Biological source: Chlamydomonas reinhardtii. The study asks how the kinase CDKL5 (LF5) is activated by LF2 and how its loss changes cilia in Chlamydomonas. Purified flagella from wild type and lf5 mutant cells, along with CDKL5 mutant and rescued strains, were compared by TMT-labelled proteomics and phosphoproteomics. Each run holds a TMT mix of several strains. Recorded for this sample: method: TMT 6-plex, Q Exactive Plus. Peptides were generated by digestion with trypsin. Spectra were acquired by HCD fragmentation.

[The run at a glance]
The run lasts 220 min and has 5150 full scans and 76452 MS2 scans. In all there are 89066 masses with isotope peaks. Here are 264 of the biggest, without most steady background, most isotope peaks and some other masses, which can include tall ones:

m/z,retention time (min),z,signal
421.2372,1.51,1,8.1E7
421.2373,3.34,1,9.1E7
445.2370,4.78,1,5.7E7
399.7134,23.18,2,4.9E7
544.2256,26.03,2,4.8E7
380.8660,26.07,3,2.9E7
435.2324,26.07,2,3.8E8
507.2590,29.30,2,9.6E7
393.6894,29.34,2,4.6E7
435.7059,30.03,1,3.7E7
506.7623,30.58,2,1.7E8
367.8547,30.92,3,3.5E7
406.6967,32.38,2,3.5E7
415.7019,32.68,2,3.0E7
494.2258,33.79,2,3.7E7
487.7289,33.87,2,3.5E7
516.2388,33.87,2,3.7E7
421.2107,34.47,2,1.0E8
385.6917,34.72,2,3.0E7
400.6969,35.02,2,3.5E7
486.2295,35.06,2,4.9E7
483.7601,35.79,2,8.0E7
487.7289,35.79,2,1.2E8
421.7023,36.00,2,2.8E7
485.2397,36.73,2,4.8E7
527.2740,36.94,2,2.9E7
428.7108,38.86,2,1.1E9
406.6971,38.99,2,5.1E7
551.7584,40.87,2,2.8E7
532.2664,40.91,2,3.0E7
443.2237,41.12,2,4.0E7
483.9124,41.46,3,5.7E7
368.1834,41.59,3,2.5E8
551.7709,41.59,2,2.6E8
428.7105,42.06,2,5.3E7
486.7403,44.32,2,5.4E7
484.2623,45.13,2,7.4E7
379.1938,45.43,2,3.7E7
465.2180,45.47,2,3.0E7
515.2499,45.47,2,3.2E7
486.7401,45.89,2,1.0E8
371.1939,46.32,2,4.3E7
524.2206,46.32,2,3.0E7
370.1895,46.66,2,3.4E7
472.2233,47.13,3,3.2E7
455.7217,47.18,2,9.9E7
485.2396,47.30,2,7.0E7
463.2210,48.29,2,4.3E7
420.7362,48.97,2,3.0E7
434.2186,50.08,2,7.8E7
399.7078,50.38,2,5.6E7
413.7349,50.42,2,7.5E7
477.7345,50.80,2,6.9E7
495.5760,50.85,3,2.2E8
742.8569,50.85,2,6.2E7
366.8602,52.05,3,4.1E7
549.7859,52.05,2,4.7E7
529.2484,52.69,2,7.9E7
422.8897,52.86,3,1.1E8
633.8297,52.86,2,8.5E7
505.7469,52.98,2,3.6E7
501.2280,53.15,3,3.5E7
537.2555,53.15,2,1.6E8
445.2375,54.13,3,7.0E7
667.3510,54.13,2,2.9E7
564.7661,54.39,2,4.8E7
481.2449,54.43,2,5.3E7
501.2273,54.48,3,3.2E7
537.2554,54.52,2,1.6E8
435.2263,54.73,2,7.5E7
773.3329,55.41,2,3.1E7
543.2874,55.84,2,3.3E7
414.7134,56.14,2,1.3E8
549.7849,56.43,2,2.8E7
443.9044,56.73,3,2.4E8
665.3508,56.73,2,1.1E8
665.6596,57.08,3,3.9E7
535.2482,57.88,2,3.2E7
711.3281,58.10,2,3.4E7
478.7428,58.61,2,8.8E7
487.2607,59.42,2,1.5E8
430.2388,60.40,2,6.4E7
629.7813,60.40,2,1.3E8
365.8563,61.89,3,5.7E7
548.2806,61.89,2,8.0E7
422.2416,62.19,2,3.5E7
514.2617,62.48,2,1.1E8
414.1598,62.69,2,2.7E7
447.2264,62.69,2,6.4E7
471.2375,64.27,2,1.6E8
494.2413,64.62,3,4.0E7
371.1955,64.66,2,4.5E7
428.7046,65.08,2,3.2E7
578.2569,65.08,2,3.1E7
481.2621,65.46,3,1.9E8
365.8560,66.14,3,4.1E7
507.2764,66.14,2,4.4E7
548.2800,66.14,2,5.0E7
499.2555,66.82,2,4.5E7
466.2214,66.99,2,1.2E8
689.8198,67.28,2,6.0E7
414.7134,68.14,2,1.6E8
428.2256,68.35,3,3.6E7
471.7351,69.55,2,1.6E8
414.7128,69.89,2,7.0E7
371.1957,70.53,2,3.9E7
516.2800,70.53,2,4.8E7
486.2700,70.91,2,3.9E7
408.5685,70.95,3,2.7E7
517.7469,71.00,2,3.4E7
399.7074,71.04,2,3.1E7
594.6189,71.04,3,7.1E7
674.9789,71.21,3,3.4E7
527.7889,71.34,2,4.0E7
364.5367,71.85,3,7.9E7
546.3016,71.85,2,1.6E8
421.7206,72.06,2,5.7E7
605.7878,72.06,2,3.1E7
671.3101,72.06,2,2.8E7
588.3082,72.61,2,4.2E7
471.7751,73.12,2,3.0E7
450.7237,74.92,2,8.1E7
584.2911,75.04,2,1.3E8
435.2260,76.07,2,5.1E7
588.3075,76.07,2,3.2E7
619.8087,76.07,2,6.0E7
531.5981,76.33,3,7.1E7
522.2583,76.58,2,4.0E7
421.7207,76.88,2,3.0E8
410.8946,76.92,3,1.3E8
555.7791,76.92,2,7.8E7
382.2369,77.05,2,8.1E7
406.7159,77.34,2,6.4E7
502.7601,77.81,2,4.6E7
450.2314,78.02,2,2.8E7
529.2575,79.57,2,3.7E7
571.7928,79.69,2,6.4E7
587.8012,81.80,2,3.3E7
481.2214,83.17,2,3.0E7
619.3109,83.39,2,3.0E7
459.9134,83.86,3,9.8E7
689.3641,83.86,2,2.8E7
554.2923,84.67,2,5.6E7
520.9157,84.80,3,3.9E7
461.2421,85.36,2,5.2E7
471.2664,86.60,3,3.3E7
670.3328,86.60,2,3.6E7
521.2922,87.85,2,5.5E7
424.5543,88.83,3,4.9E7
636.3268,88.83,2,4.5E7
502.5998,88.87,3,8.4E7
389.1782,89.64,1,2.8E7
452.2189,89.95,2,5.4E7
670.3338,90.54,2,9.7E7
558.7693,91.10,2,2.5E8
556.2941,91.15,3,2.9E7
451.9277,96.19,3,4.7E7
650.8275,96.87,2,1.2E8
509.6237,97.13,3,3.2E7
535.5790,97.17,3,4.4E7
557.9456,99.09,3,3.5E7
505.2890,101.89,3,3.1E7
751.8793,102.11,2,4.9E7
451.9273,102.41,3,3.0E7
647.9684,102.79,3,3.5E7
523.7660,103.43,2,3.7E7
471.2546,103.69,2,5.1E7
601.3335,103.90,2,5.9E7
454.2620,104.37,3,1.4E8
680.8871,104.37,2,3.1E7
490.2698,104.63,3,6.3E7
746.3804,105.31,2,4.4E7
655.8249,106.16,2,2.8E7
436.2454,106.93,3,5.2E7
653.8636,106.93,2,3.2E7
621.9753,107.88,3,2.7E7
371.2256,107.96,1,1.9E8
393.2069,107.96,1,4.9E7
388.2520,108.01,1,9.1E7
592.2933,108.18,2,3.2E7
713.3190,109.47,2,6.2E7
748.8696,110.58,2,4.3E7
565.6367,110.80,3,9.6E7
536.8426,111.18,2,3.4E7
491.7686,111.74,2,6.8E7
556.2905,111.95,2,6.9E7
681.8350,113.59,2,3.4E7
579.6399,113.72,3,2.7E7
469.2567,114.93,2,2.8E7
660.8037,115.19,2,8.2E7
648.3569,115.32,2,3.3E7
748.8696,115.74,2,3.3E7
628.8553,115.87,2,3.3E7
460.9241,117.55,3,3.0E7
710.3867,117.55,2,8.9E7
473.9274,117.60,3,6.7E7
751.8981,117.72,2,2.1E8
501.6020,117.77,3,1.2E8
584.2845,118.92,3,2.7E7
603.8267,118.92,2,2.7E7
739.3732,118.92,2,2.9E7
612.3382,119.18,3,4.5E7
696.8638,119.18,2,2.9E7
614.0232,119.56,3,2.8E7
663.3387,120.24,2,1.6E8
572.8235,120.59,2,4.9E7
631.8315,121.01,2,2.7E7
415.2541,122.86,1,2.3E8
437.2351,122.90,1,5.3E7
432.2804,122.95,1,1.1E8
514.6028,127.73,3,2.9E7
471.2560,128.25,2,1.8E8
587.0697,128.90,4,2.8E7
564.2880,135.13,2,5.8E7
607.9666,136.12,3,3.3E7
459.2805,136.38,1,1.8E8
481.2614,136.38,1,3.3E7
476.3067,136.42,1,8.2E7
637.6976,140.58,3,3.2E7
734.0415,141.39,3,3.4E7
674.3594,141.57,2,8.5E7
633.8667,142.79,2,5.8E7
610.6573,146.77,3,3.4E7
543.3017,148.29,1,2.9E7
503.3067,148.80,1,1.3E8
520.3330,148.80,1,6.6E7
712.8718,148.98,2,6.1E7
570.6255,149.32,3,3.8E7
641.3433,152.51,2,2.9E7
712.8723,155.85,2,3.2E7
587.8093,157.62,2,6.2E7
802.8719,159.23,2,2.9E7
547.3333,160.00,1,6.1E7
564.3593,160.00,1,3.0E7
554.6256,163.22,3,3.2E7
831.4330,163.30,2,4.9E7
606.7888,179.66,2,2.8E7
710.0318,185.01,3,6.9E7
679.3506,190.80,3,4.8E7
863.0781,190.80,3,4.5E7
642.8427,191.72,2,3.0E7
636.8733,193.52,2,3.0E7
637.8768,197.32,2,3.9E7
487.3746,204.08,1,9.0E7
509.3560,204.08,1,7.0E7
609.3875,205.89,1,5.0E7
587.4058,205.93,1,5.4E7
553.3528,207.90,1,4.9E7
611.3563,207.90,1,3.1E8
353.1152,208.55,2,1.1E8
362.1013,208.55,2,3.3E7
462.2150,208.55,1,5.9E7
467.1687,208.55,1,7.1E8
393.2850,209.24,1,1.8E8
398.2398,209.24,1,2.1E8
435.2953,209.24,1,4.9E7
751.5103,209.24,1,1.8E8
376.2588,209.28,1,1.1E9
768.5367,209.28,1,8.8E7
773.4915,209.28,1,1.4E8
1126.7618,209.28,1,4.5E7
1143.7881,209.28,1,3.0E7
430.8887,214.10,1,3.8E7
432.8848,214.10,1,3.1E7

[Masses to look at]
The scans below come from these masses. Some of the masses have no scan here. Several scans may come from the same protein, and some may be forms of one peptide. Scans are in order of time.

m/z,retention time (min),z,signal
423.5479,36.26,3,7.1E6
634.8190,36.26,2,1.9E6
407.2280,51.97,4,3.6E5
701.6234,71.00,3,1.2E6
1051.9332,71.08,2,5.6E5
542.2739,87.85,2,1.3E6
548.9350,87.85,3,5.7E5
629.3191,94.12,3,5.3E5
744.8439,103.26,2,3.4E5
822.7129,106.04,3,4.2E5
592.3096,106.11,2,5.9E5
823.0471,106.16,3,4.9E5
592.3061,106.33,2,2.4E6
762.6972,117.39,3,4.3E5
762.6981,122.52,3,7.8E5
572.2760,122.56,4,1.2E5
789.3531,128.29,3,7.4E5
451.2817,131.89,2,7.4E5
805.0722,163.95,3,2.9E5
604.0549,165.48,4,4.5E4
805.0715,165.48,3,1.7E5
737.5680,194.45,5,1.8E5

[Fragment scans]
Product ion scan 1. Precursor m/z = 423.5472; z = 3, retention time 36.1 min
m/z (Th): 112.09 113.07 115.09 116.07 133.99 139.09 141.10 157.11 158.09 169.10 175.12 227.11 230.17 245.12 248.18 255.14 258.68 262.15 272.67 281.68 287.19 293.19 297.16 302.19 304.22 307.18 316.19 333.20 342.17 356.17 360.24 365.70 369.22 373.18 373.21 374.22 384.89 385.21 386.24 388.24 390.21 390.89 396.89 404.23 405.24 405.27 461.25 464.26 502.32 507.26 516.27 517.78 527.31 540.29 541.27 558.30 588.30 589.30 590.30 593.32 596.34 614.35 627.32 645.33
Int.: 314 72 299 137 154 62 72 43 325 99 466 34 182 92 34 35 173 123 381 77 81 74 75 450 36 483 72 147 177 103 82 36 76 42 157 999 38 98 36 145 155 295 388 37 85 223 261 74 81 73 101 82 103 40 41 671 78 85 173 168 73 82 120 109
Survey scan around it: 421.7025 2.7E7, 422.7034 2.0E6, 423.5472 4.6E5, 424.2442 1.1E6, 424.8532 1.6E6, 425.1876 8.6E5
What it could be:
1) [+229.1629]-GTRS[+79.9663]PAQSR: firm
Source protein: Ion transport domain-containing protein (CHLRE_09g397142v5, A0A2K3DEN8)
Identified fragments:
- R-NH3 immonium, 112.09
- y1-H2O, 157.11
- y1-NH3, 158.09
- y1, 175.12
- cleaved tag, 230.17
- y2-NH3, 245.12
- y2, 262.15
- b3^2, 272.67
- b1, 287.19
- internal-PAQ, 297.16
- b4-H3PO4^2, 307.18
- b4^2, 356.17
- a2, 360.24
- y3-NH3, 373.18
- b2, 388.24
- y3, 390.21
- precursor-H3PO4^3, 390.89
- y4, 461.25
- b3-NH3, 527.31
- y5-H2O, 540.29
- y5-NH3, 541.27
- y5, 558.30
- y6-H3PO4, 627.32

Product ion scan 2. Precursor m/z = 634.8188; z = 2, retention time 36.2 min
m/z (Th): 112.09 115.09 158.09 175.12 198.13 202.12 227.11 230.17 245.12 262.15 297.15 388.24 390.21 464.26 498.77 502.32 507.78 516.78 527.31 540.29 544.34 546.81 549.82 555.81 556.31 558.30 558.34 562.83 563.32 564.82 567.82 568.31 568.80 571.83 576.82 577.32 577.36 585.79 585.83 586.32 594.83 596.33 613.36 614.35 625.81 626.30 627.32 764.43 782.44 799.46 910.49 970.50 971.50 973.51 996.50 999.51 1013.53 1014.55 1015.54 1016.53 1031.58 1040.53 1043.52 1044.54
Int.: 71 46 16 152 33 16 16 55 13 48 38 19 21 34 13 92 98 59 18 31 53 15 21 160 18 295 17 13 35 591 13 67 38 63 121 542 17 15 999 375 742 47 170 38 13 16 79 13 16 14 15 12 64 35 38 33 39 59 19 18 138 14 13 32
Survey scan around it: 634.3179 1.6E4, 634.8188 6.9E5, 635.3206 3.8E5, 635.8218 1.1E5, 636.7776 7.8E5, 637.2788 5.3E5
Same neutral mass as scan 1, at another charge and at about the same time. The peaks in common include scan 1's b2, y1, y2, y3 and y5.
What it could be:
1) [+229.1629]-GTRS[+79.9663]PAQSR: good
2) [+229.1629]-GTRSPAQS[+79.9663]R: speculative
Same sequence; the site is what is uncertain.
Source protein: Ion transport domain-containing protein (CHLRE_09g397142v5, A0A2K3DEN8)
Identified fragments (best match):
- R-NH3 immonium, 112.09
- y1-NH3, 158.09
- y1, 175.12
- cleaved tag, 230.17
- y2-NH3, 245.12
- y2, 262.15
- internal-PAQ, 297.15
- b2, 388.24
- y3, 390.21
- b8-H3PO4^2, 498.77
- b3-NH3, 527.31
- y5-H2O, 540.29
- b3, 544.34
- y5, 558.30
- precursor-H3PO4^2, 585.83
- b4-H3PO4, 613.36
- precursor-H2O^2, 625.81
- precursor-NH3^2, 626.30
- y6-H3PO4, 627.32

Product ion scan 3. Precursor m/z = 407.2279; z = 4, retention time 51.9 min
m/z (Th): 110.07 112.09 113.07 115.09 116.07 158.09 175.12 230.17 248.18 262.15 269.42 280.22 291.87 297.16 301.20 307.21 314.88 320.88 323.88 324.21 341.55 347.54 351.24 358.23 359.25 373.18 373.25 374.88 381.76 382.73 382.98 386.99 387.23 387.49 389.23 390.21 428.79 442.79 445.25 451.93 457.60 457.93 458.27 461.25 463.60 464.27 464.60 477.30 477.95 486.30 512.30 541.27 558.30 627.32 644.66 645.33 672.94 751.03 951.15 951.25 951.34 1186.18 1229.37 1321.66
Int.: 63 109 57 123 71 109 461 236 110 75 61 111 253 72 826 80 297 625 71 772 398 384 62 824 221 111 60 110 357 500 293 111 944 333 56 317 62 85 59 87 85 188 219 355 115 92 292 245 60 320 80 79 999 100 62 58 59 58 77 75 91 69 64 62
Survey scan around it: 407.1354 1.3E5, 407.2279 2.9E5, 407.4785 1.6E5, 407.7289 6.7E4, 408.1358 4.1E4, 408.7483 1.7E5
Relative to scan 2, the neutral mass is about 357.26 Da heavier. Shared peaks include scan 2's y1, y2, y3 and y5.
What it could be:
1) [+229.1629]-K[+229.1629]GTRS[+79.9663]PAQSR: fair
2) [+229.1629]-K[+229.1629]GT[+79.9663]RSPAQSR: speculative
Same sequence; the site is what is uncertain.
Source protein: Ion transport domain-containing protein (CHLRE_09g397142v5, A0A2K3DEN8)
Identified fragments (best match):
- R-NH3 immonium, 112.09
- y1-NH3, 158.09
- y1, 175.12
- cleaved tag, 230.17
- y2, 262.15
- internal-PAQ, 297.16
- b4^3, 301.20
- y3-NH3, 373.18
- b3^2, 373.25
- precursor-H3PO4^4, 382.73
- precursor-H3PO4^4 M+1, 382.98
- y3, 390.21
- b4-NH3^2, 442.79
- y4, 461.25
- y5-NH3, 541.27
- y5, 558.30
- y6-H3PO4, 627.32

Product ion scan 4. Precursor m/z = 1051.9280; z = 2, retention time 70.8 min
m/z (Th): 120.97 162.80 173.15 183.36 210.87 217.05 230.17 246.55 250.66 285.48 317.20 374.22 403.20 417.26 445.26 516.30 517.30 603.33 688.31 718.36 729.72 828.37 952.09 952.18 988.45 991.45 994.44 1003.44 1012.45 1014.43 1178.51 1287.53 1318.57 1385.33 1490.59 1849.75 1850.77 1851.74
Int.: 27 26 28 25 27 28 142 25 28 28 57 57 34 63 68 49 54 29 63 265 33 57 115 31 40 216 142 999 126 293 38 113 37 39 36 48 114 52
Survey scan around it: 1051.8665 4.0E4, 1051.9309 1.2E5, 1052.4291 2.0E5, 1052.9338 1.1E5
What it could be:
1) [+229.1629]-SGAASDASDGEAS[+79.9663]GGGGGGGGGR: good
Source protein: Ion transport domain-containing protein (CHLRE_09g397142v5, A0A2K3DEN8)
Identified fragments:
- cleaved tag, 230.17
- b1, 317.20
- b2, 374.22
- y5, 403.20
- a3, 417.26
- b3, 445.26
- b4, 516.30
- b5, 603.33
- y10, 688.31
- b6, 718.36
- y12-H3PO4, 828.37
- b9, 991.45
- y14-H3PO4, 1014.43
- y17-H3PO4, 1287.53

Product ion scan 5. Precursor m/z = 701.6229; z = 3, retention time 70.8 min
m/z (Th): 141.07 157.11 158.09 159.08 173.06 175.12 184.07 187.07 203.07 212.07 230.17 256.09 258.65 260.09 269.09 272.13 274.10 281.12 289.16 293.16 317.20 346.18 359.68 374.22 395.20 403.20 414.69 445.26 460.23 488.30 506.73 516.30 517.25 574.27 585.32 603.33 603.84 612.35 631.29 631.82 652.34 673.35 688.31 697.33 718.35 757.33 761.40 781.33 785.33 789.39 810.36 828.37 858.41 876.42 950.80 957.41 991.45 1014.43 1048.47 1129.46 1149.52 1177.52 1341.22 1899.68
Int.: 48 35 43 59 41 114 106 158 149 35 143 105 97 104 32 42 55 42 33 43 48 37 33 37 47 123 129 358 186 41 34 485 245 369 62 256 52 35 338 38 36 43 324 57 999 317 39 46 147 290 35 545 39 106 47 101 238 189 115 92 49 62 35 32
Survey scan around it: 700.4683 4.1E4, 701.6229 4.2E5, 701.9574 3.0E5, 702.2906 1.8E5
Same neutral mass as scan 4, at another charge and at about the same time. Shared peaks include scan 4's b2, b3, b4, b5, b6, b9, y5 and y10.
What it could be:
1) [+229.1629]-SGAASDASDGEAS[+79.9663]GGGGGGGGGR: firm
Source protein: Ion transport domain-containing protein (CHLRE_09g397142v5, A0A2K3DEN8)
Identified fragments:
- internal-AS-H2O, 141.07
- y1-H2O, 157.11
- y1-NH3, 158.09
- internal-AS, 159.08
- internal-DG, 173.06
- y1, 175.12
- internal-DA, 187.07
- internal-SD, 203.07
- cleaved tag, 230.17
- internal-ASD-H2O, 256.09
- internal-SDG, 260.09
- y3-NH3, 272.13
- internal-ASD, 274.10
- y3, 289.16
- b1, 317.20
- y4, 346.18
- b2, 374.22
- y5, 403.20
- y12-H3PO4^2, 414.69
- b3, 445.26
- y6, 460.23
- a4, 488.30
- b4, 516.30
- y7, 517.25
- y8, 574.27
- b5-H2O, 585.32
- b5, 603.33
- y9, 631.29
- y10, 688.31
- b6, 718.35
- y11-H3PO4, 757.33
- a7, 761.40
- b7, 789.39
- y12-H3PO4, 828.37
- b8-H2O, 858.41
- b8, 876.42
- y13-H3PO4, 957.41
- b9, 991.45
- y14-H3PO4, 1014.43
- b10, 1048.47
- y15-H3PO4, 1129.46
- a11, 1149.52
- b11, 1177.52

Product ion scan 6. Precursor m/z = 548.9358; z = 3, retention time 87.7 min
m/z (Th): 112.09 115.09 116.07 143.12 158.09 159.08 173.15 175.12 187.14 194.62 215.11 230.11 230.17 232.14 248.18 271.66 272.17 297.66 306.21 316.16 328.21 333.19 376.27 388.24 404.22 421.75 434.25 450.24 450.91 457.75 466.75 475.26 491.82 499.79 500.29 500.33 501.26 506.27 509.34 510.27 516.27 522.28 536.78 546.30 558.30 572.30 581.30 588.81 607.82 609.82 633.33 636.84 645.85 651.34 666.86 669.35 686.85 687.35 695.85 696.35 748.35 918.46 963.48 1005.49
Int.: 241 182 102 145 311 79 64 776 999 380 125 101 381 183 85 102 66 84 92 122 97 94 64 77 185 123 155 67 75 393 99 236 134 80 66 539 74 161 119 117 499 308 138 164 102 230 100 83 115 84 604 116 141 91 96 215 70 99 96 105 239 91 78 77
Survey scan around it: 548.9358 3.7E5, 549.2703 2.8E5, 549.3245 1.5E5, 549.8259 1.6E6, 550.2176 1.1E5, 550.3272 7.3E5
What it could be:
1) [+229.1629]-S[+79.9663]SRSGLDSAAATGR: tentative
2) [+229.1629]-SS[+79.9663]RSGLDSAAATGR: tentative
Same sequence; the site is what is uncertain.
Source protein: Ion transport domain-containing protein (CHLRE_09g397142v5, A0A2K3DEN8)
Identified fragments (best match):
- R-NH3 immonium, 112.09
- y1-NH3, 158.09
- internal-SA, 159.08
- y1, 175.12
- y2-NH3, 215.11
- internal-SAA, 230.11
- cleaved tag, 230.17
- y2, 232.14
- b3-H3PO4^2, 271.66
- y3-NH3, 316.16
- y3, 333.19
- y4, 404.22
- b7-H3PO4^2, 457.75
- y5, 475.26
- b8-H3PO4^2, 501.26
- precursor-H3PO4^3, 516.27
- b9-H3PO4^2, 536.78
- y6, 546.30
- b10-H3PO4^2, 572.30
- y12^2, 581.30
- b11-H3PO4^2, 607.82
- y7, 633.33
- b13-H3PO4^2, 686.85
- b13-H3PO4^2 M+1, 687.35
- y8, 748.35
- y10, 918.46
- y11, 1005.49

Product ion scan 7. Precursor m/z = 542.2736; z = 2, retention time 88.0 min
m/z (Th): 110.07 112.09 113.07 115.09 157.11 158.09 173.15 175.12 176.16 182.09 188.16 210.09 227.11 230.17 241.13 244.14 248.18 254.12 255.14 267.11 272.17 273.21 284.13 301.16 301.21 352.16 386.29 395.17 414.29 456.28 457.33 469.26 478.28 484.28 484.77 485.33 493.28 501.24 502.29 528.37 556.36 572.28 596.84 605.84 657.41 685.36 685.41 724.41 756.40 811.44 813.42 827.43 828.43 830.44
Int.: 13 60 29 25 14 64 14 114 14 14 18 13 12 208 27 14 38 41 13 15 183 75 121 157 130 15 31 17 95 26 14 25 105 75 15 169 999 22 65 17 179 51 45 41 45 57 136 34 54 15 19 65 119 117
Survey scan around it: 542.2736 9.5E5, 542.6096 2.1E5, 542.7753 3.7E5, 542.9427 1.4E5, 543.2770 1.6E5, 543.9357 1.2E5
What it could be:
1) [+229.1629]-ALAAEGS[+79.9663]R: firm
Source protein: Ion transport domain-containing protein (CHLRE_09g397142v5, A0A2K3DEN8)
Identified fragments:
- R-NH3 immonium, 112.09
- y1-H2O, 157.11
- y1-NH3, 158.09
- y1, 175.12
- cleaved tag, 230.17
- y2-H3PO4, 244.14
- a1, 273.21
- y3-H3PO4, 301.16
- b1, 301.21
- a2, 386.29
- b2, 414.29
- a3, 457.33
- b3, 485.33
- precursor-H3PO4^2, 493.28
- y5-H3PO4, 501.24
- a4, 528.37
- b4, 556.36
- y6-H3PO4, 572.28
- a5, 657.41
- y7-H3PO4, 685.36
- b5, 685.41
- b6-H2O, 724.41
- b7-H3PO4, 811.44

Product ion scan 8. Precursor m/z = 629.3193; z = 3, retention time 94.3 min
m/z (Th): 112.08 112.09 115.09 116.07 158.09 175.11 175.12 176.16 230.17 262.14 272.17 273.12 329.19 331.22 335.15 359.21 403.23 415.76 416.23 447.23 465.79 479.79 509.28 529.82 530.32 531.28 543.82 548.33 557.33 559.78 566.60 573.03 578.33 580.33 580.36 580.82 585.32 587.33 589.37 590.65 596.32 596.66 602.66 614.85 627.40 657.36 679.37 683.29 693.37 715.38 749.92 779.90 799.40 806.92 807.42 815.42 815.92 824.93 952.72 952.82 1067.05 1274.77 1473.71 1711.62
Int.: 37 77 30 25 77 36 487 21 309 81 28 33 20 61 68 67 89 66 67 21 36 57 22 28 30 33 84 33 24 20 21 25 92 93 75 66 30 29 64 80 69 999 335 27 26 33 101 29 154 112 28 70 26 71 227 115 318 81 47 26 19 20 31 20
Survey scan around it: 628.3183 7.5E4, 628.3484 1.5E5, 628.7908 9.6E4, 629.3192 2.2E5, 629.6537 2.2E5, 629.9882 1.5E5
What it could be:
1) [+229.1629]-EGGK[+229.1629]QQS[+79.9663]TELDR: fair
2) [+229.1629]-EGGK[+229.1629]QQST[+79.9663]ELDR: speculative
Same sequence; the site is what is uncertain.
Source protein: Ion transport domain-containing protein (CHLRE_09g397142v5, A0A2K3DEN8)
Identified fragments (best match):
- R-NH3 immonium, 112.09
- y1-NH3, 158.09
- y1, 175.12
- cleaved tag, 230.17
- y2-NH3, 273.12
- a1, 331.22
- b1, 359.21
- y3, 403.23
- b4^2, 415.76
- b2, 416.23
- b5^2, 479.79
- b6^2, 543.82
- b7-H3PO4^2, 578.33
- precursor-H3PO4^3, 596.66
- b9-H3PO4^2, 693.37
- y11-H3PO4^2, 715.38
- b10-H3PO4^2, 749.92
- b11-H3PO4^2, 807.42

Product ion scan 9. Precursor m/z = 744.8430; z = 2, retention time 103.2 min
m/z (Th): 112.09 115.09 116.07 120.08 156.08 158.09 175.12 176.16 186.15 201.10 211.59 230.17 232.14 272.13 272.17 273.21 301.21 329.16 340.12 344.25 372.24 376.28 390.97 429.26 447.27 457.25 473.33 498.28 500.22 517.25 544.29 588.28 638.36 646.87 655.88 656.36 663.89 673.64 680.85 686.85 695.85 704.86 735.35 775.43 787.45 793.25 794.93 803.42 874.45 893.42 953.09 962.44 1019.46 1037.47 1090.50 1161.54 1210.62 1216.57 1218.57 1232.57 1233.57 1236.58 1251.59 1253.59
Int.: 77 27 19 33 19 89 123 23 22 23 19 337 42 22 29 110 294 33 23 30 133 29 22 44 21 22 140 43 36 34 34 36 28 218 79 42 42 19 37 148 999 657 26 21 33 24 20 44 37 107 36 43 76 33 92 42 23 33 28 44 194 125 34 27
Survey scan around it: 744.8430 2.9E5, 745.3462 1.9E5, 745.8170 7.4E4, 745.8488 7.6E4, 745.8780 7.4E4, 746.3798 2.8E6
What it could be:
1) [+229.1629]-AAGS[+79.9663]SAFAGGGGGGR: firm
Source protein: Ion transport domain-containing protein (CHLRE_09g397142v5, A0A2K3DEN8)
Identified fragments:
- R-NH3 immonium, 112.09
- F immonium, 120.08
- y1-NH3, 158.09
- y1, 175.12
- cleaved tag, 230.17
- y2, 232.14
- y3-NH3, 272.13
- a1, 273.21
- b1, 301.21
- y4-NH3, 329.16
- a2, 344.25
- b2, 372.24
- b3, 429.26
- b4-H3PO4, 498.28
- y7-NH3, 500.22
- y7, 517.25
- y8, 588.28
- b6-H3PO4, 656.36
- precursor-H3PO4^2, 695.85
- y9, 735.35
- b7-H3PO4, 803.42
- b8-H3PO4, 874.45
- y11, 893.42
- y12-H3PO4, 962.44
- y13-H3PO4, 1019.46
- y14-H3PO4, 1090.50

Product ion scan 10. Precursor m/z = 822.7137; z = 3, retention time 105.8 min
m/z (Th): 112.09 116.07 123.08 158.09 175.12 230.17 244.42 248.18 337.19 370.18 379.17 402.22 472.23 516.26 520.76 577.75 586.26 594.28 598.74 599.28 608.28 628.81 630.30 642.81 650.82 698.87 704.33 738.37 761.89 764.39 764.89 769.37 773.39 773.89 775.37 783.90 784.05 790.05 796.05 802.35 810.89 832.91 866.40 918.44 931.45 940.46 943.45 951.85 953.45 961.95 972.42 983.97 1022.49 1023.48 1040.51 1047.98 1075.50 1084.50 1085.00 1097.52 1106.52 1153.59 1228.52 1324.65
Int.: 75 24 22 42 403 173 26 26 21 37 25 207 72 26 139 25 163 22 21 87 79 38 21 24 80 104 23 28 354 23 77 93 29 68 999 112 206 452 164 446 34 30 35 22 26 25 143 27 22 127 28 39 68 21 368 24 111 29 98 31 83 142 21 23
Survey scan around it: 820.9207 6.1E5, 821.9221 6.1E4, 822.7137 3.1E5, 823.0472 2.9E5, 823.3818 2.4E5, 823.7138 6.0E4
What it could be:
1) [+229.1629]-GDGGGGGDTS[+79.9663]SRLPPAAAGSAQDR: fair
2) [+229.1629]-GDGGGGGDT[+79.9663]SSRLPPAAAGSAQDR: speculative
Same sequence; the site is what is uncertain.
Source protein: Ion transport domain-containing protein (CHLRE_09g397142v5, A0A2K3DEN8)
Identified fragments (best match):
- R-NH3 immonium, 112.09
- y1-NH3, 158.09
- y1, 175.12
- cleaved tag, 230.17
- internal-PPAA, 337.19
- b2, 402.22
- y10^2, 472.23
- b4, 516.26
- y11^2, 520.76
- b12-H3PO4^2, 608.28
- b6, 630.30
- y14^2, 698.87
- y7, 704.33
- y8, 775.37
- y16-H3PO4^2, 783.90
- precursor-H3PO4^3, 790.05
- b8, 802.35
- b20-H3PO4^2, 940.46
- y10, 943.45
- b10-H3PO4, 972.42
- y22-H3PO4^2, 983.97
- y11-H2O, 1022.49
- y11-NH3, 1023.48
- y11, 1040.51
- b23-H3PO4^2, 1097.52
- y12, 1153.59

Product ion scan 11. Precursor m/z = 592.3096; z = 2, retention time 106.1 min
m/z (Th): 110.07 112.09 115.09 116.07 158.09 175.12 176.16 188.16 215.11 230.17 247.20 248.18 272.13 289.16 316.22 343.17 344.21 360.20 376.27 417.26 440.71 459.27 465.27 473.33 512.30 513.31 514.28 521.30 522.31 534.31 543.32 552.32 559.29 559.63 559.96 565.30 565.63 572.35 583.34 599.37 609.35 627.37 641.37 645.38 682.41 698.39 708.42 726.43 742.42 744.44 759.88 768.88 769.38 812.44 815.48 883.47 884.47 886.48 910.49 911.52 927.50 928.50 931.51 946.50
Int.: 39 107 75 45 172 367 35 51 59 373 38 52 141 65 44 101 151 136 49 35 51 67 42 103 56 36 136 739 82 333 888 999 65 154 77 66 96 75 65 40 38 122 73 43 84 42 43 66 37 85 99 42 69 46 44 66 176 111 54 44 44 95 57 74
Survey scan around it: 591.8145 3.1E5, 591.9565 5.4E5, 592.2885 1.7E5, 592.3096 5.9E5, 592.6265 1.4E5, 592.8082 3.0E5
What it could be:
1) [+229.1629]-NTS[+79.9663]LVAGGR: good
2) [+229.1629]-NT[+79.9663]SLVAGGR: speculative
Same sequence; the site is what is uncertain.
Source protein: Right handed beta helix domain-containing protein (CHLRE_12g552050v5, A0A2K3D641)
Identified fragments (best match):
- R-NH3 immonium, 112.09
- y1-NH3, 158.09
- y1, 175.12
- y2-NH3, 215.11
- cleaved tag, 230.17
- y3-NH3, 272.13
- y3, 289.16
- a1, 316.22
- y4-NH3, 343.17
- b1, 344.21
- y4, 360.20
- a2, 417.26
- y5, 459.27
- b3-H3PO4, 514.28
- precursor-H3PO4^2, 543.32
- y6, 572.35
- b4-H3PO4, 627.37
- y7-H3PO4, 641.37
- b5-H3PO4, 726.43
- y8-H3PO4, 742.42
- b8-H3PO4, 911.52

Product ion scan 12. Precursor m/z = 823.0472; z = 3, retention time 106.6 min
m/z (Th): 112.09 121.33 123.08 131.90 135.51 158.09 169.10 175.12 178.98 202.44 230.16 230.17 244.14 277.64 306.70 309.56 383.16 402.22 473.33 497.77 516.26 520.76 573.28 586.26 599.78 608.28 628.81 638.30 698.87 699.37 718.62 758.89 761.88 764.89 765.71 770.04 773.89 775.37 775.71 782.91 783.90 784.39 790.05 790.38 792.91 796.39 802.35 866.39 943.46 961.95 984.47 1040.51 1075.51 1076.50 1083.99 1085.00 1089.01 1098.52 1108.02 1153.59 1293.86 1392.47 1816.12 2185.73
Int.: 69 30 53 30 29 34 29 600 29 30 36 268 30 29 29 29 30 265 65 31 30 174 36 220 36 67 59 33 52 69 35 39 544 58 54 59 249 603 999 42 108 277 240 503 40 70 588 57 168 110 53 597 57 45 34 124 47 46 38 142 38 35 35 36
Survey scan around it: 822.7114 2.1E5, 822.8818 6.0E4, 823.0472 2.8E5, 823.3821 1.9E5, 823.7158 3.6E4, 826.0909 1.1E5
What it could be:
1) [+229.1629]-GDGGGGGDTS[+79.9663]SRLPPAAAGSAQDR at M+1: fair
2) [+229.1629]-GDGGGGGDT[+79.9663]SSRLPPAAAGSAQDR at M+1: speculative
Same sequence; the site is what is uncertain.
Source protein: Ion transport domain-containing protein (CHLRE_09g397142v5, A0A2K3DEN8)
Identified fragments (best match):
- R-NH3 immonium, 112.09
- y1-NH3, 158.09
- internal-PA, 169.10
- y1, 175.12
- cleaved tag, 230.17
- internal-SR, 244.14
- b2, 402.22
- b4, 516.26
- y11^2, 520.76
- b5, 573.28
- b12-H3PO4^2, 608.28
- y14^2, 698.87
- y14^2 M+1, 699.37
- y8, 775.37
- y16-H3PO4^2, 783.90
- precursor-H3PO4^3, 790.05
- precursor-H3PO4^3 M+1, 790.38
- b8, 802.35
- y10, 943.46
- y11, 1040.51
- y12, 1153.59

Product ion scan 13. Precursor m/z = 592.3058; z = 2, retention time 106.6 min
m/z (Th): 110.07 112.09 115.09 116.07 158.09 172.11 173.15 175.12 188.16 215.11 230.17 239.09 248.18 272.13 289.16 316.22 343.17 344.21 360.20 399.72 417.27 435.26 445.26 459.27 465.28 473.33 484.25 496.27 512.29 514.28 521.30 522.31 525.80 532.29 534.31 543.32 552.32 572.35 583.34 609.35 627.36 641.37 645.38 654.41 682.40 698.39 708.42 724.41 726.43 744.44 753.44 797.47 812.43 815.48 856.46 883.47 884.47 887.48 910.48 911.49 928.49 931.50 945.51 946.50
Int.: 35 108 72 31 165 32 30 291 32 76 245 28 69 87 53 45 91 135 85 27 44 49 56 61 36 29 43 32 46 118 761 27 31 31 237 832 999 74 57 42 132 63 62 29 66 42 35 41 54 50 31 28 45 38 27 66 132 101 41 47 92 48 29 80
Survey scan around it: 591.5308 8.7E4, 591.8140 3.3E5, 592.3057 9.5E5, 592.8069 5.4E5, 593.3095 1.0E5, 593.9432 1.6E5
The same precursor as scan 11. The peaks in common include scan 11's b1, y1, y3, y4, y5 and y6.
What it could be:
1) [+229.1629]-NTS[+79.9663]LVAGGR: firm
Source protein: Right handed beta helix domain-containing protein (CHLRE_12g552050v5, A0A2K3D641)
Identified fragments:
- R-NH3 immonium, 112.09
- y1-NH3, 158.09
- y1, 175.12
- y2-NH3, 215.11
- cleaved tag, 230.17
- y3-NH3, 272.13
- y3, 289.16
- a1, 316.22
- y4-NH3, 343.17
- b1, 344.21
- y4, 360.20
- a2, 417.27
- b2, 445.26
- y5, 459.27
- b3-H3PO4, 514.28
- precursor-H3PO4^2, 543.32
- y6, 572.35
- b4-H3PO4, 627.36
- y7-H3PO4, 641.37
- b5-H3PO4, 726.43
- b6-H3PO4, 797.47

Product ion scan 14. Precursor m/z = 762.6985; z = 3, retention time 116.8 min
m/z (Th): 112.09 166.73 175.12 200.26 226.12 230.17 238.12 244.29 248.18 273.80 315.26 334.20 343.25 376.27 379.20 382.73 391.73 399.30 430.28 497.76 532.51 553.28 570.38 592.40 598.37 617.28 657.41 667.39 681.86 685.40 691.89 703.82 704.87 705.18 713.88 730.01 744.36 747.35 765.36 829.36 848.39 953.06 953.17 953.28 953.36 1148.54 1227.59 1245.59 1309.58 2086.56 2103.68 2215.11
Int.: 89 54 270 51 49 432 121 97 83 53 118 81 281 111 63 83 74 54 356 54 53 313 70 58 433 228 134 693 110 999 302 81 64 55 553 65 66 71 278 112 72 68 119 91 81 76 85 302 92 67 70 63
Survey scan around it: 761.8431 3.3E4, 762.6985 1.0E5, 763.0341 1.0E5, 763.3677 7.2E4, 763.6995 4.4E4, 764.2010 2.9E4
What it could be:
1) [+229.1629]-ISPASPPPSAAAT[+79.9663]PDHSM[+15.9949]AR: fair
2) [+229.1629]-ISPASPPPS[+79.9663]AAATPDHSM[+15.9949]AR: speculative
Same sequence; the site is what is uncertain.
Source protein: Ion transport domain-containing protein (CHLRE_09g397142v5, A0A2K3DEN8)
Identified fragments (best match):
- R-NH3 immonium, 112.09
- y1, 175.12
- cleaved tag, 230.17
- a1, 315.26
- b1, 343.25
- internal-SPPP, 379.20
- b2, 430.28
- y5-CH4SO, 553.28
- a4, 570.38
- b4, 598.37
- y5, 617.28
- a5, 657.41
- b5-H2O, 667.39
- b5, 685.40
- y14-H3PO4^2, 703.82
- y7-CH4SO, 765.36
- y7, 829.36
- y13-H3PO4, 1309.58

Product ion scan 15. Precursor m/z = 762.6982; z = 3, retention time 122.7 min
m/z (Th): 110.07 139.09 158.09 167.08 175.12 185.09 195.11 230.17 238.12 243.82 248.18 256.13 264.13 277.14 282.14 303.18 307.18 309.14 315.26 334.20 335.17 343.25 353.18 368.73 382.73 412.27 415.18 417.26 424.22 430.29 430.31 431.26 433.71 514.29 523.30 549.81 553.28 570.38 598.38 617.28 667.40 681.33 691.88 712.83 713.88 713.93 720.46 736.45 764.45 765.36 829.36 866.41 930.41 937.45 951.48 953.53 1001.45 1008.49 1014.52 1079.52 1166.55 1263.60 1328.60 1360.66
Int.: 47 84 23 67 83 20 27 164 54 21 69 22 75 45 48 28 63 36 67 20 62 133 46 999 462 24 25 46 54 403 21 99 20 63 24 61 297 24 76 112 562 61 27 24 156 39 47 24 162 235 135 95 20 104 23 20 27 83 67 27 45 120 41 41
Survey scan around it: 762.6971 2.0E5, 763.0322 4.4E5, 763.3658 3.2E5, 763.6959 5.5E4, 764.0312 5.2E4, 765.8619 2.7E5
What it could be:
1) [+229.1629]-ISPAS[+79.9663]PPPSAAATPDHSM[+15.9949]AR: firm
Source protein: Ion transport domain-containing protein (CHLRE_09g397142v5, A0A2K3DEN8)
Identified fragments:
- H immonium, 110.07
- y1-NH3, 158.09
- y1, 175.12
- cleaved tag, 230.17
- internal-SPA-H2O, 238.12
- internal-SPA, 256.13
- internal-PPS-H2O, 264.13
- y5-CH4SO^2, 277.14
- internal-PPS, 282.14
- y5^2, 309.14
- a1, 315.26
- b1, 343.25
- internal-PPSA, 353.18
- b2-H2O, 412.27
- y7^2, 415.18
- internal-PPSAA, 424.22
- b2, 430.29
- y5-CH4SO, 553.28
- a4, 570.38
- b4, 598.38
- y5, 617.28
- b5-H3PO4, 667.40
- y14^2, 712.83
- b6-H3PO4, 764.45
- y7-CH4SO, 765.36
- y7, 829.36
- y8-CH4SO, 866.41
- y8, 930.41
- y9-CH4SO, 937.45
- y9, 1001.45
- y10-CH4SO, 1008.49
- y11-CH4SO, 1079.52
- y12-CH4SO, 1166.55
- y13-CH4SO, 1263.60
- y14-CH4SO, 1360.66

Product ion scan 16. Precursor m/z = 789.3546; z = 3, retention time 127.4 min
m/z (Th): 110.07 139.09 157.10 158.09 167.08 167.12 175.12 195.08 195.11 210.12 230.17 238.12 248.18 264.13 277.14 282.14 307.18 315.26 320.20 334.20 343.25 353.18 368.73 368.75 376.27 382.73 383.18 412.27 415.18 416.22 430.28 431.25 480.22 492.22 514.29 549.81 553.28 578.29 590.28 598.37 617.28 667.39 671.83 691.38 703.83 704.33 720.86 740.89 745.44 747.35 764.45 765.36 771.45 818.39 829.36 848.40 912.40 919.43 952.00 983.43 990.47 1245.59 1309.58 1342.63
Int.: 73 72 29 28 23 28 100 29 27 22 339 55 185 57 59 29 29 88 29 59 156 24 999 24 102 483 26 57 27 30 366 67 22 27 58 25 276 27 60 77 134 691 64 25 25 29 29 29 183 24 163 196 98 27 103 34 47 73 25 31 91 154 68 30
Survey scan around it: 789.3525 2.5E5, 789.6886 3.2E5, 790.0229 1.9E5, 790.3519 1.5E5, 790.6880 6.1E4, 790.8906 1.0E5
Against scan 15, this peptide measures about 79.97 Da heavier. Shared peaks include that scan's b1, b2, b4, y1, y5, y7 and y7^2.
What it could be:
1) [+229.1629]-ISPAS[+79.9663]PPPSAAAT[+79.9663]PDHSM[+15.9949]AR: firm
Source protein: Ion transport domain-containing protein (CHLRE_09g397142v5, A0A2K3DEN8)
Identified fragments:
- H immonium, 110.07
- y1-NH3, 158.09
- y1, 175.12
- cleaved tag, 230.17
- internal-PPS-H2O, 264.13
- internal-PPS, 282.14
- a1, 315.26
- b1, 343.25
- internal-PPSA, 353.18
- y7-CH4SO^2, 383.18
- b2-H2O, 412.27
- y7^2, 415.18
- y4-CH4SO, 416.22
- b2, 430.28
- y4, 480.22
- y9-H3PO4^2, 492.22
- y5-CH4SO, 553.28
- b4, 598.37
- y5, 617.28
- b5-H3PO4, 667.39
- y14-H3PO4^2, 703.83
- y14-H3PO4^2 M+1, 704.33
- b6-H3PO4, 764.45
- y7-CH4SO, 765.36
- y7, 829.36
- y8-H3PO4, 912.40
- y9-H3PO4, 983.43
- y13-H3PO4, 1309.58

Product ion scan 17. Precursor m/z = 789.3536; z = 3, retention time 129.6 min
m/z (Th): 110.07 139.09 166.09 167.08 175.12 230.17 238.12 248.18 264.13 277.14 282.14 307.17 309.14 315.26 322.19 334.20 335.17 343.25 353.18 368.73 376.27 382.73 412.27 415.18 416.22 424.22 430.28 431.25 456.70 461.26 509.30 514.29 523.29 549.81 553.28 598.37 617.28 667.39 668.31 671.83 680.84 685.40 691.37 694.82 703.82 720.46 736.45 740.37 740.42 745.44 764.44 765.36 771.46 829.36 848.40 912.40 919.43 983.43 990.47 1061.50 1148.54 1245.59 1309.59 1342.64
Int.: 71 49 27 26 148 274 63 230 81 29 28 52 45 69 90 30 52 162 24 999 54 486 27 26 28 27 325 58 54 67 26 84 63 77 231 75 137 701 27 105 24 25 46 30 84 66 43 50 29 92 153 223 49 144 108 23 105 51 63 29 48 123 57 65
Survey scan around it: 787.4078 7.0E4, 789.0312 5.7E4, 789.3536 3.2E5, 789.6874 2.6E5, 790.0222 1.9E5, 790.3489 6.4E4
The same precursor as scan 16, but 2 min later. The peaks in common include that scan's b1, b2, b4, y1, y5, y7 and y7^2.
What it could be:
1) [+229.1629]-ISPAS[+79.9663]PPPSAAAT[+79.9663]PDHSM[+15.9949]AR: firm
Source protein: Ion transport domain-containing protein (CHLRE_09g397142v5, A0A2K3DEN8)
Identified fragments:
- H immonium, 110.07
- y1, 175.12
- cleaved tag, 230.17
- internal-PPS-H2O, 264.13
- y5-CH4SO^2, 277.14
- internal-PPS, 282.14
- y5^2, 309.14
- a1, 315.26
- b1, 343.25
- internal-PPSA, 353.18
- b2-H2O, 412.27
- y7^2, 415.18
- y4-CH4SO, 416.22
- internal-PPSAA, 424.22
- b2, 430.28
- y8-H3PO4^2, 456.70
- y5-CH4SO, 553.28
- b4, 598.37
- y5, 617.28
- b5-H3PO4, 667.39
- y6-CH4SO, 668.31
- y14-H3PO4^2, 703.82
- b6-H3PO4, 764.44
- y7-CH4SO, 765.36
- y7, 829.36
- y8-H3PO4, 912.40
- y9-H3PO4, 983.43
- y13-H3PO4, 1309.59

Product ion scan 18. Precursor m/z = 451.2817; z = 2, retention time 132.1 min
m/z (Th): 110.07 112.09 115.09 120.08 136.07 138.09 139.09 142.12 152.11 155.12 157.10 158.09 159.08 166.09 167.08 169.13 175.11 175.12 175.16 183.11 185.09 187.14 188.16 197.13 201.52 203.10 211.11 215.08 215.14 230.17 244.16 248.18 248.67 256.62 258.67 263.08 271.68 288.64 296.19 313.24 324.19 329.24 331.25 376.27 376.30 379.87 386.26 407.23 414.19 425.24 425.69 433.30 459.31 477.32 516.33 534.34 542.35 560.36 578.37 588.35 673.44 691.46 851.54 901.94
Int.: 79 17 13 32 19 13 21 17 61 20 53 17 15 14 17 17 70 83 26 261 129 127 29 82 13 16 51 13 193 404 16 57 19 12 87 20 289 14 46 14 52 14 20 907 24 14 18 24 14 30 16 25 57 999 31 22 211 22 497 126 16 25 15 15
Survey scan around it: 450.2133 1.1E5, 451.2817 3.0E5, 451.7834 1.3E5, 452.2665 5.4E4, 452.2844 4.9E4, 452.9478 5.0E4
What it could be: no confident match

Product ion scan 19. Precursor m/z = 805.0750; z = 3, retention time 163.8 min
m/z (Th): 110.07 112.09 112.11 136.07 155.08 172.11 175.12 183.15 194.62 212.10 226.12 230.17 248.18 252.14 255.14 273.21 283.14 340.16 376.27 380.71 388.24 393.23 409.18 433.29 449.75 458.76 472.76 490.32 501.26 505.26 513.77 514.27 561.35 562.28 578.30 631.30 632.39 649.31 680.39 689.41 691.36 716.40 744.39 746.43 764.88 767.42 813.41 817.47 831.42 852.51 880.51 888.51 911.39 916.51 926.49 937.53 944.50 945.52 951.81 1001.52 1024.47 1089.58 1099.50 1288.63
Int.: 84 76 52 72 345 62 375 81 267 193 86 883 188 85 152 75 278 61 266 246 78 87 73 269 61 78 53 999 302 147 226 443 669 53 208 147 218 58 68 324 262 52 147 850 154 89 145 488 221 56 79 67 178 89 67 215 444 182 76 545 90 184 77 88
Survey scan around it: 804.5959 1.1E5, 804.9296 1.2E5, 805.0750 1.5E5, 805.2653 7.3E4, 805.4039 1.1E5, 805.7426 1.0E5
What it could be:
1) [+229.1629]-GM[+15.9949]AGS[+79.9663]LSLGPGAGSGAAGGAAGGK[+229.1629]: fair
2) [+229.1629]-GM[+15.9949]AGSLS[+79.9663]LGPGAGSGAAGGAAGGK[+229.1629]: speculative
Same sequence; the site is what is uncertain.
Source protein: Ion transport domain-containing protein (CHLRE_09g397142v5, A0A2K3DEN8)
Identified fragments (best match):
- internal-GP, 155.08
- internal-GPG, 212.10
- internal-PGA, 226.12
- cleaved tag, 230.17
- internal-GPGA, 283.14
- y1, 376.27
- y2, 433.29
- y3, 490.32
- b3, 505.26
- y4, 561.35
- b4, 562.28
- b5-H3PO4, 631.30
- y5, 632.39
- y6, 689.41
- b6-H3PO4, 744.39
- y7, 746.43
- y8, 817.47
- b7-H3PO4, 831.42
- y9, 888.51
- b7-H2O, 911.39
- b8-H3PO4, 944.50
- y10, 945.52
- b9-H3PO4, 1001.52
- b8-H2O, 1024.47
- y12, 1089.58
- b9, 1099.50

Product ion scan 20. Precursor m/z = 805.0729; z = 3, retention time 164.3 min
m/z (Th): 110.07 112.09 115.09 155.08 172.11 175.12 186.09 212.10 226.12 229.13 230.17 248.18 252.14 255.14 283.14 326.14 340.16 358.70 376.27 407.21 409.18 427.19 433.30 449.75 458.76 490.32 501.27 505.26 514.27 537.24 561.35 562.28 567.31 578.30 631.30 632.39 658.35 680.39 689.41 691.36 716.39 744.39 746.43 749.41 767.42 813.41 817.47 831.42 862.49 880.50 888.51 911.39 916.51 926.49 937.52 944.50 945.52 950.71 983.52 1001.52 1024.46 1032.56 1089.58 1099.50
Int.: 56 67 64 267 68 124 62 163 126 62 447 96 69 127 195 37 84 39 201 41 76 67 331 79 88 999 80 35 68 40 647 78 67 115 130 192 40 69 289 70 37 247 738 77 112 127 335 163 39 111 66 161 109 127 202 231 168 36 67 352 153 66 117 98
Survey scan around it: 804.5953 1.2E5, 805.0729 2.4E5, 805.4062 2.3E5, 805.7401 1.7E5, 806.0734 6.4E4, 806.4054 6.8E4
What it could be:
1) [+229.1629]-GM[+15.9949]AGS[+79.9663]LSLGPGAGSGAAGGAAGGK[+229.1629]: firm
Source protein: Ion transport domain-containing protein (CHLRE_09g397142v5, A0A2K3DEN8)
Identified fragments:
- internal-GP, 155.08
- internal-GAG, 186.09
- internal-GPG, 212.10
- internal-PGA, 226.12
- cleaved tag, 230.17
- internal-GPGA, 283.14
- y1, 376.27
- internal-PGAGSG, 427.19
- y2, 433.30
- y3, 490.32
- b3, 505.26
- y4, 561.35
- b4, 562.28
- b5-H3PO4, 631.30
- y5, 632.39
- y6, 689.41
- b6-H3PO4, 744.39
- y7, 746.43
- y8, 817.47
- b7-H3PO4, 831.42
- y9, 888.51
- b7-H2O, 911.39
- b8-H3PO4, 944.50
- y10, 945.52
- b9-H3PO4, 1001.52
- b8-H2O, 1024.46
- y11, 1032.56
- y12, 1089.58
- b9, 1099.50

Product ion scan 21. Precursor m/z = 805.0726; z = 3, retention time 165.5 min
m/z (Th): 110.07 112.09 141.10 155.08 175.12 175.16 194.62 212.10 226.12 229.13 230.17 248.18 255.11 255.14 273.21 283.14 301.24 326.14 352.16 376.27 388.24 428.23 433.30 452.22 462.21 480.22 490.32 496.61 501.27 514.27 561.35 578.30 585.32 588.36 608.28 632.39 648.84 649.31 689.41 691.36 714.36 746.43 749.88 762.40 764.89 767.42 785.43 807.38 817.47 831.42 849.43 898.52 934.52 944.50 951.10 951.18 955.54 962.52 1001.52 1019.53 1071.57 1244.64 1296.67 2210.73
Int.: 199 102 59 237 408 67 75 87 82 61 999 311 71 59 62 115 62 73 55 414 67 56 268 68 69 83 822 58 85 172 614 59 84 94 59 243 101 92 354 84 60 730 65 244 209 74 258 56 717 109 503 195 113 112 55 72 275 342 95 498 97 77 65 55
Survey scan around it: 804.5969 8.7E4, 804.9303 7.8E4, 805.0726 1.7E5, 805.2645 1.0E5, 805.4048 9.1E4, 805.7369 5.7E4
Same precursor as scan 20. A modification may sit on another residue here, which would move the fragments between the two sites. The peaks in common include scan 20's y1, y2, y3, y4, y5, y6, y7 and y8.
What it could be:
1) [+229.1629]-GM[+15.9949]AGSLSLGPGAGS[+79.9663]GAAGGAAGGK[+229.1629]: firm
Source protein: Ion transport domain-containing protein (CHLRE_09g397142v5, A0A2K3DEN8)
Identified fragments:
- internal-GP, 155.08
- internal-GPG, 212.10
- internal-PGA, 226.12
- cleaved tag, 230.17
- internal-GPGA, 283.14
- y1, 376.27
- y2, 433.30
- y3, 490.32
- y4, 561.35
- b5-CH4SO, 585.32
- y5, 632.39
- y15-H3PO4^2, 648.84
- b5, 649.31
- y6, 689.41
- y7, 746.43
- b6, 762.40
- b7-CH4SO, 785.43
- y8, 817.47
- b7-H2O, 831.42
- b7, 849.43
- b8-CH4SO, 898.52
- a8, 934.52
- b8-H2O, 944.50
- b9-CH4SO, 955.54
- b8, 962.52
- b9-H2O, 1001.52
- b9, 1019.53
- y12-H3PO4, 1071.57
- b12, 1244.64
- y15-H3PO4, 1296.67

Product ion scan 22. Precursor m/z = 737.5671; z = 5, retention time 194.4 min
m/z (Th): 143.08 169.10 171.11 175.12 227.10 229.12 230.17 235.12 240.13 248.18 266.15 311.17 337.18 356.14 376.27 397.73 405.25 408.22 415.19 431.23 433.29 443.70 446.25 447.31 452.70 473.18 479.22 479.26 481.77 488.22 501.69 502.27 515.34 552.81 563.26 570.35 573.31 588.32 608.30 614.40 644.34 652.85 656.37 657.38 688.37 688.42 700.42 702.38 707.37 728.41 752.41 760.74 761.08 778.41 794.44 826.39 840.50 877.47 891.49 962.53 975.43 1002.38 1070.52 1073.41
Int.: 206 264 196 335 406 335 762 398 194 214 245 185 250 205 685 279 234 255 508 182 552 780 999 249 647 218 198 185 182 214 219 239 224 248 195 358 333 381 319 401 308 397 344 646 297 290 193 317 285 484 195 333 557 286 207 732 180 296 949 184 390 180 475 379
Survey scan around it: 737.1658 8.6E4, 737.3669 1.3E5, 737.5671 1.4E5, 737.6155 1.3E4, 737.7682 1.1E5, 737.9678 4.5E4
What it could be:
1) [+229.1629]-M[+15.9949]ADT[+79.9663]SGGGAVETPPAAAAEVAVVEAAAAPHSHGK[+229.1629] at M+2: tentative
2) [+229.1629]-M[+15.9949]ADTS[+79.9663]GGGAVETPPAAAAEVAVVEAAAAPHSHGK[+229.1629] at M+2: tentative
Same sequence; the site is what is uncertain.
Source protein: Ion transport domain-containing protein (CHLRE_09g397142v5, A0A2K3DEN8)
Identified fragments (best match):
- cleaved tag, 230.17
- internal-PAA, 240.13
- internal-PPA, 266.15
- internal-PAAA, 311.17
- internal-PPAA, 337.18
- y1, 376.27
- y5^2, 397.73
- internal-PPAAA, 408.22
- y2, 433.29
- y6^2, 446.25
- internal-PPAAAA, 479.26
- y7^2, 481.77
- y9^2, 552.81
- b3, 563.26
- y3, 570.35
- y10^2, 588.32
- y11^2, 652.85
- y4, 657.38
- y12^2, 702.38
- y22^3, 760.74
- y22^3 M+1, 761.08
- y5, 794.44
- y6, 891.49
- y7, 962.53
- b9-H3PO4, 975.43
- b8, 1002.38
- b9, 1073.41

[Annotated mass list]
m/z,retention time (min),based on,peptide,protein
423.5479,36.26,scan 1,[+229.1629]-GTRS[+79.9663]PAQSR,Ion transport domain-containing protein (A0A2K3DEN8)
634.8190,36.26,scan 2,[+229.1629]-GTRS[+79.9663]PAQSR (site uncertain),Ion transport domain-containing protein (A0A2K3DEN8)
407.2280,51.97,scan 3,[+229.1629]-K[+229.1629]GTRS[+79.9663]PAQSR (site uncertain),Ion transport domain-containing protein (A0A2K3DEN8)
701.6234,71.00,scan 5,[+229.1629]-SGAASDASDGEAS[+79.9663]GGGGGGGGGR,Ion transport domain-containing protein (A0A2K3DEN8)
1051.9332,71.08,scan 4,[+229.1629]-SGAASDASDGEAS[+79.9663]GGGGGGGGGR,Ion transport domain-containing protein (A0A2K3DEN8)
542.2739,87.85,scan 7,[+229.1629]-ALAAEGS[+79.9663]R,Ion transport domain-containing protein (A0A2K3DEN8)
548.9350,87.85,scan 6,[+229.1629]-S[+79.9663]SRSGLDSAAATGR (site uncertain),Ion transport domain-containing protein (A0A2K3DEN8)
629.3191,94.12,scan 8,[+229.1629]-EGGK[+229.1629]QQS[+79.9663]TELDR (site uncertain),Ion transport domain-containing protein (A0A2K3DEN8)
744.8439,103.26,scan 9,[+229.1629]-AAGS[+79.9663]SAFAGGGGGGR,Ion transport domain-containing protein (A0A2K3DEN8)
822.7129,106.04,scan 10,[+229.1629]-GDGGGGGDTS[+79.9663]SRLPPAAAGSAQDR (site uncertain),Ion transport domain-containing protein (A0A2K3DEN8)
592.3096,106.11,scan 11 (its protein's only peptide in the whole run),[+229.1629]-NTS[+79.9663]LVAGGR (site uncertain),Right handed beta helix domain-containing protein (A0A2K3D641) (rests on one peptide)
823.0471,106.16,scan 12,[+229.1629]-GDGGGGGDTS[+79.9663]SRLPPAAAGSAQDR at M+1 (site uncertain),Ion transport domain-containing protein (A0A2K3DEN8)
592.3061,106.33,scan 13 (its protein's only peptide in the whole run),[+229.1629]-NTS[+79.9663]LVAGGR,Right handed beta helix domain-containing protein (A0A2K3D641) (rests on one peptide)
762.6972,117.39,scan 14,[+229.1629]-ISPASPPPSAAAT[+79.9663]PDHSM[+15.9949]AR (site uncertain),Ion transport domain-containing protein (A0A2K3DEN8)
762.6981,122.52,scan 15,[+229.1629]-ISPAS[+79.9663]PPPSAAATPDHSM[+15.9949]AR,Ion transport domain-containing protein (A0A2K3DEN8)
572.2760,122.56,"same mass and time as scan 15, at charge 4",[+229.1629]-ISPAS[+79.9663]PPPSAAATPDHSM[+15.9949]AR,Ion transport domain-containing protein (A0A2K3DEN8)
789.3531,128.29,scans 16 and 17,[+229.1629]-ISPAS[+79.9663]PPPSAAAT[+79.9663]PDHSM[+15.9949]AR,Ion transport domain-containing protein (A0A2K3DEN8)
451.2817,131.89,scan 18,unknown,-
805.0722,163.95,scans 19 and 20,[+229.1629]-GM[+15.9949]AGS[+79.9663]LSLGPGAGSGAAGGAAGGK[+229.1629],Ion transport domain-containing protein (A0A2K3DEN8)
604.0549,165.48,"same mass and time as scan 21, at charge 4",[+229.1629]-GM[+15.9949]AGSLSLGPGAGS[+79.9663]GAAGGAAGGK[+229.1629],Ion transport domain-containing protein (A0A2K3DEN8)
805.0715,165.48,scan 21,[+229.1629]-GM[+15.9949]AGSLSLGPGAGS[+79.9663]GAAGGAAGGK[+229.1629],Ion transport domain-containing protein (A0A2K3DEN8)
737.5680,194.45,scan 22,[+229.1629]-M[+15.9949]ADT[+79.9663]SGGGAVETPPAAAAEVAVVEAAAAPHSHGK[+229.1629] at M+2 (site uncertain),Ion transport domain-containing protein (A0A2K3DEN8)

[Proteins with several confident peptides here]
- Scans 1, 2, 3, 4, 5, 6, 7, 8, 9, 10, 12, 14, 15, 16, 17, 19, 20, 21 and 22: 11 peptides of Ion transport domain-containing protein (CHLRE_09g397142v5, A0A2K3DEN8). These scans cover residues 365-379, 643-654, 684-707, 1428-1460, 1471-1484, 1579-1598, 1661-1684, 1953-1986 and 2230-2237 of its 2340 residues.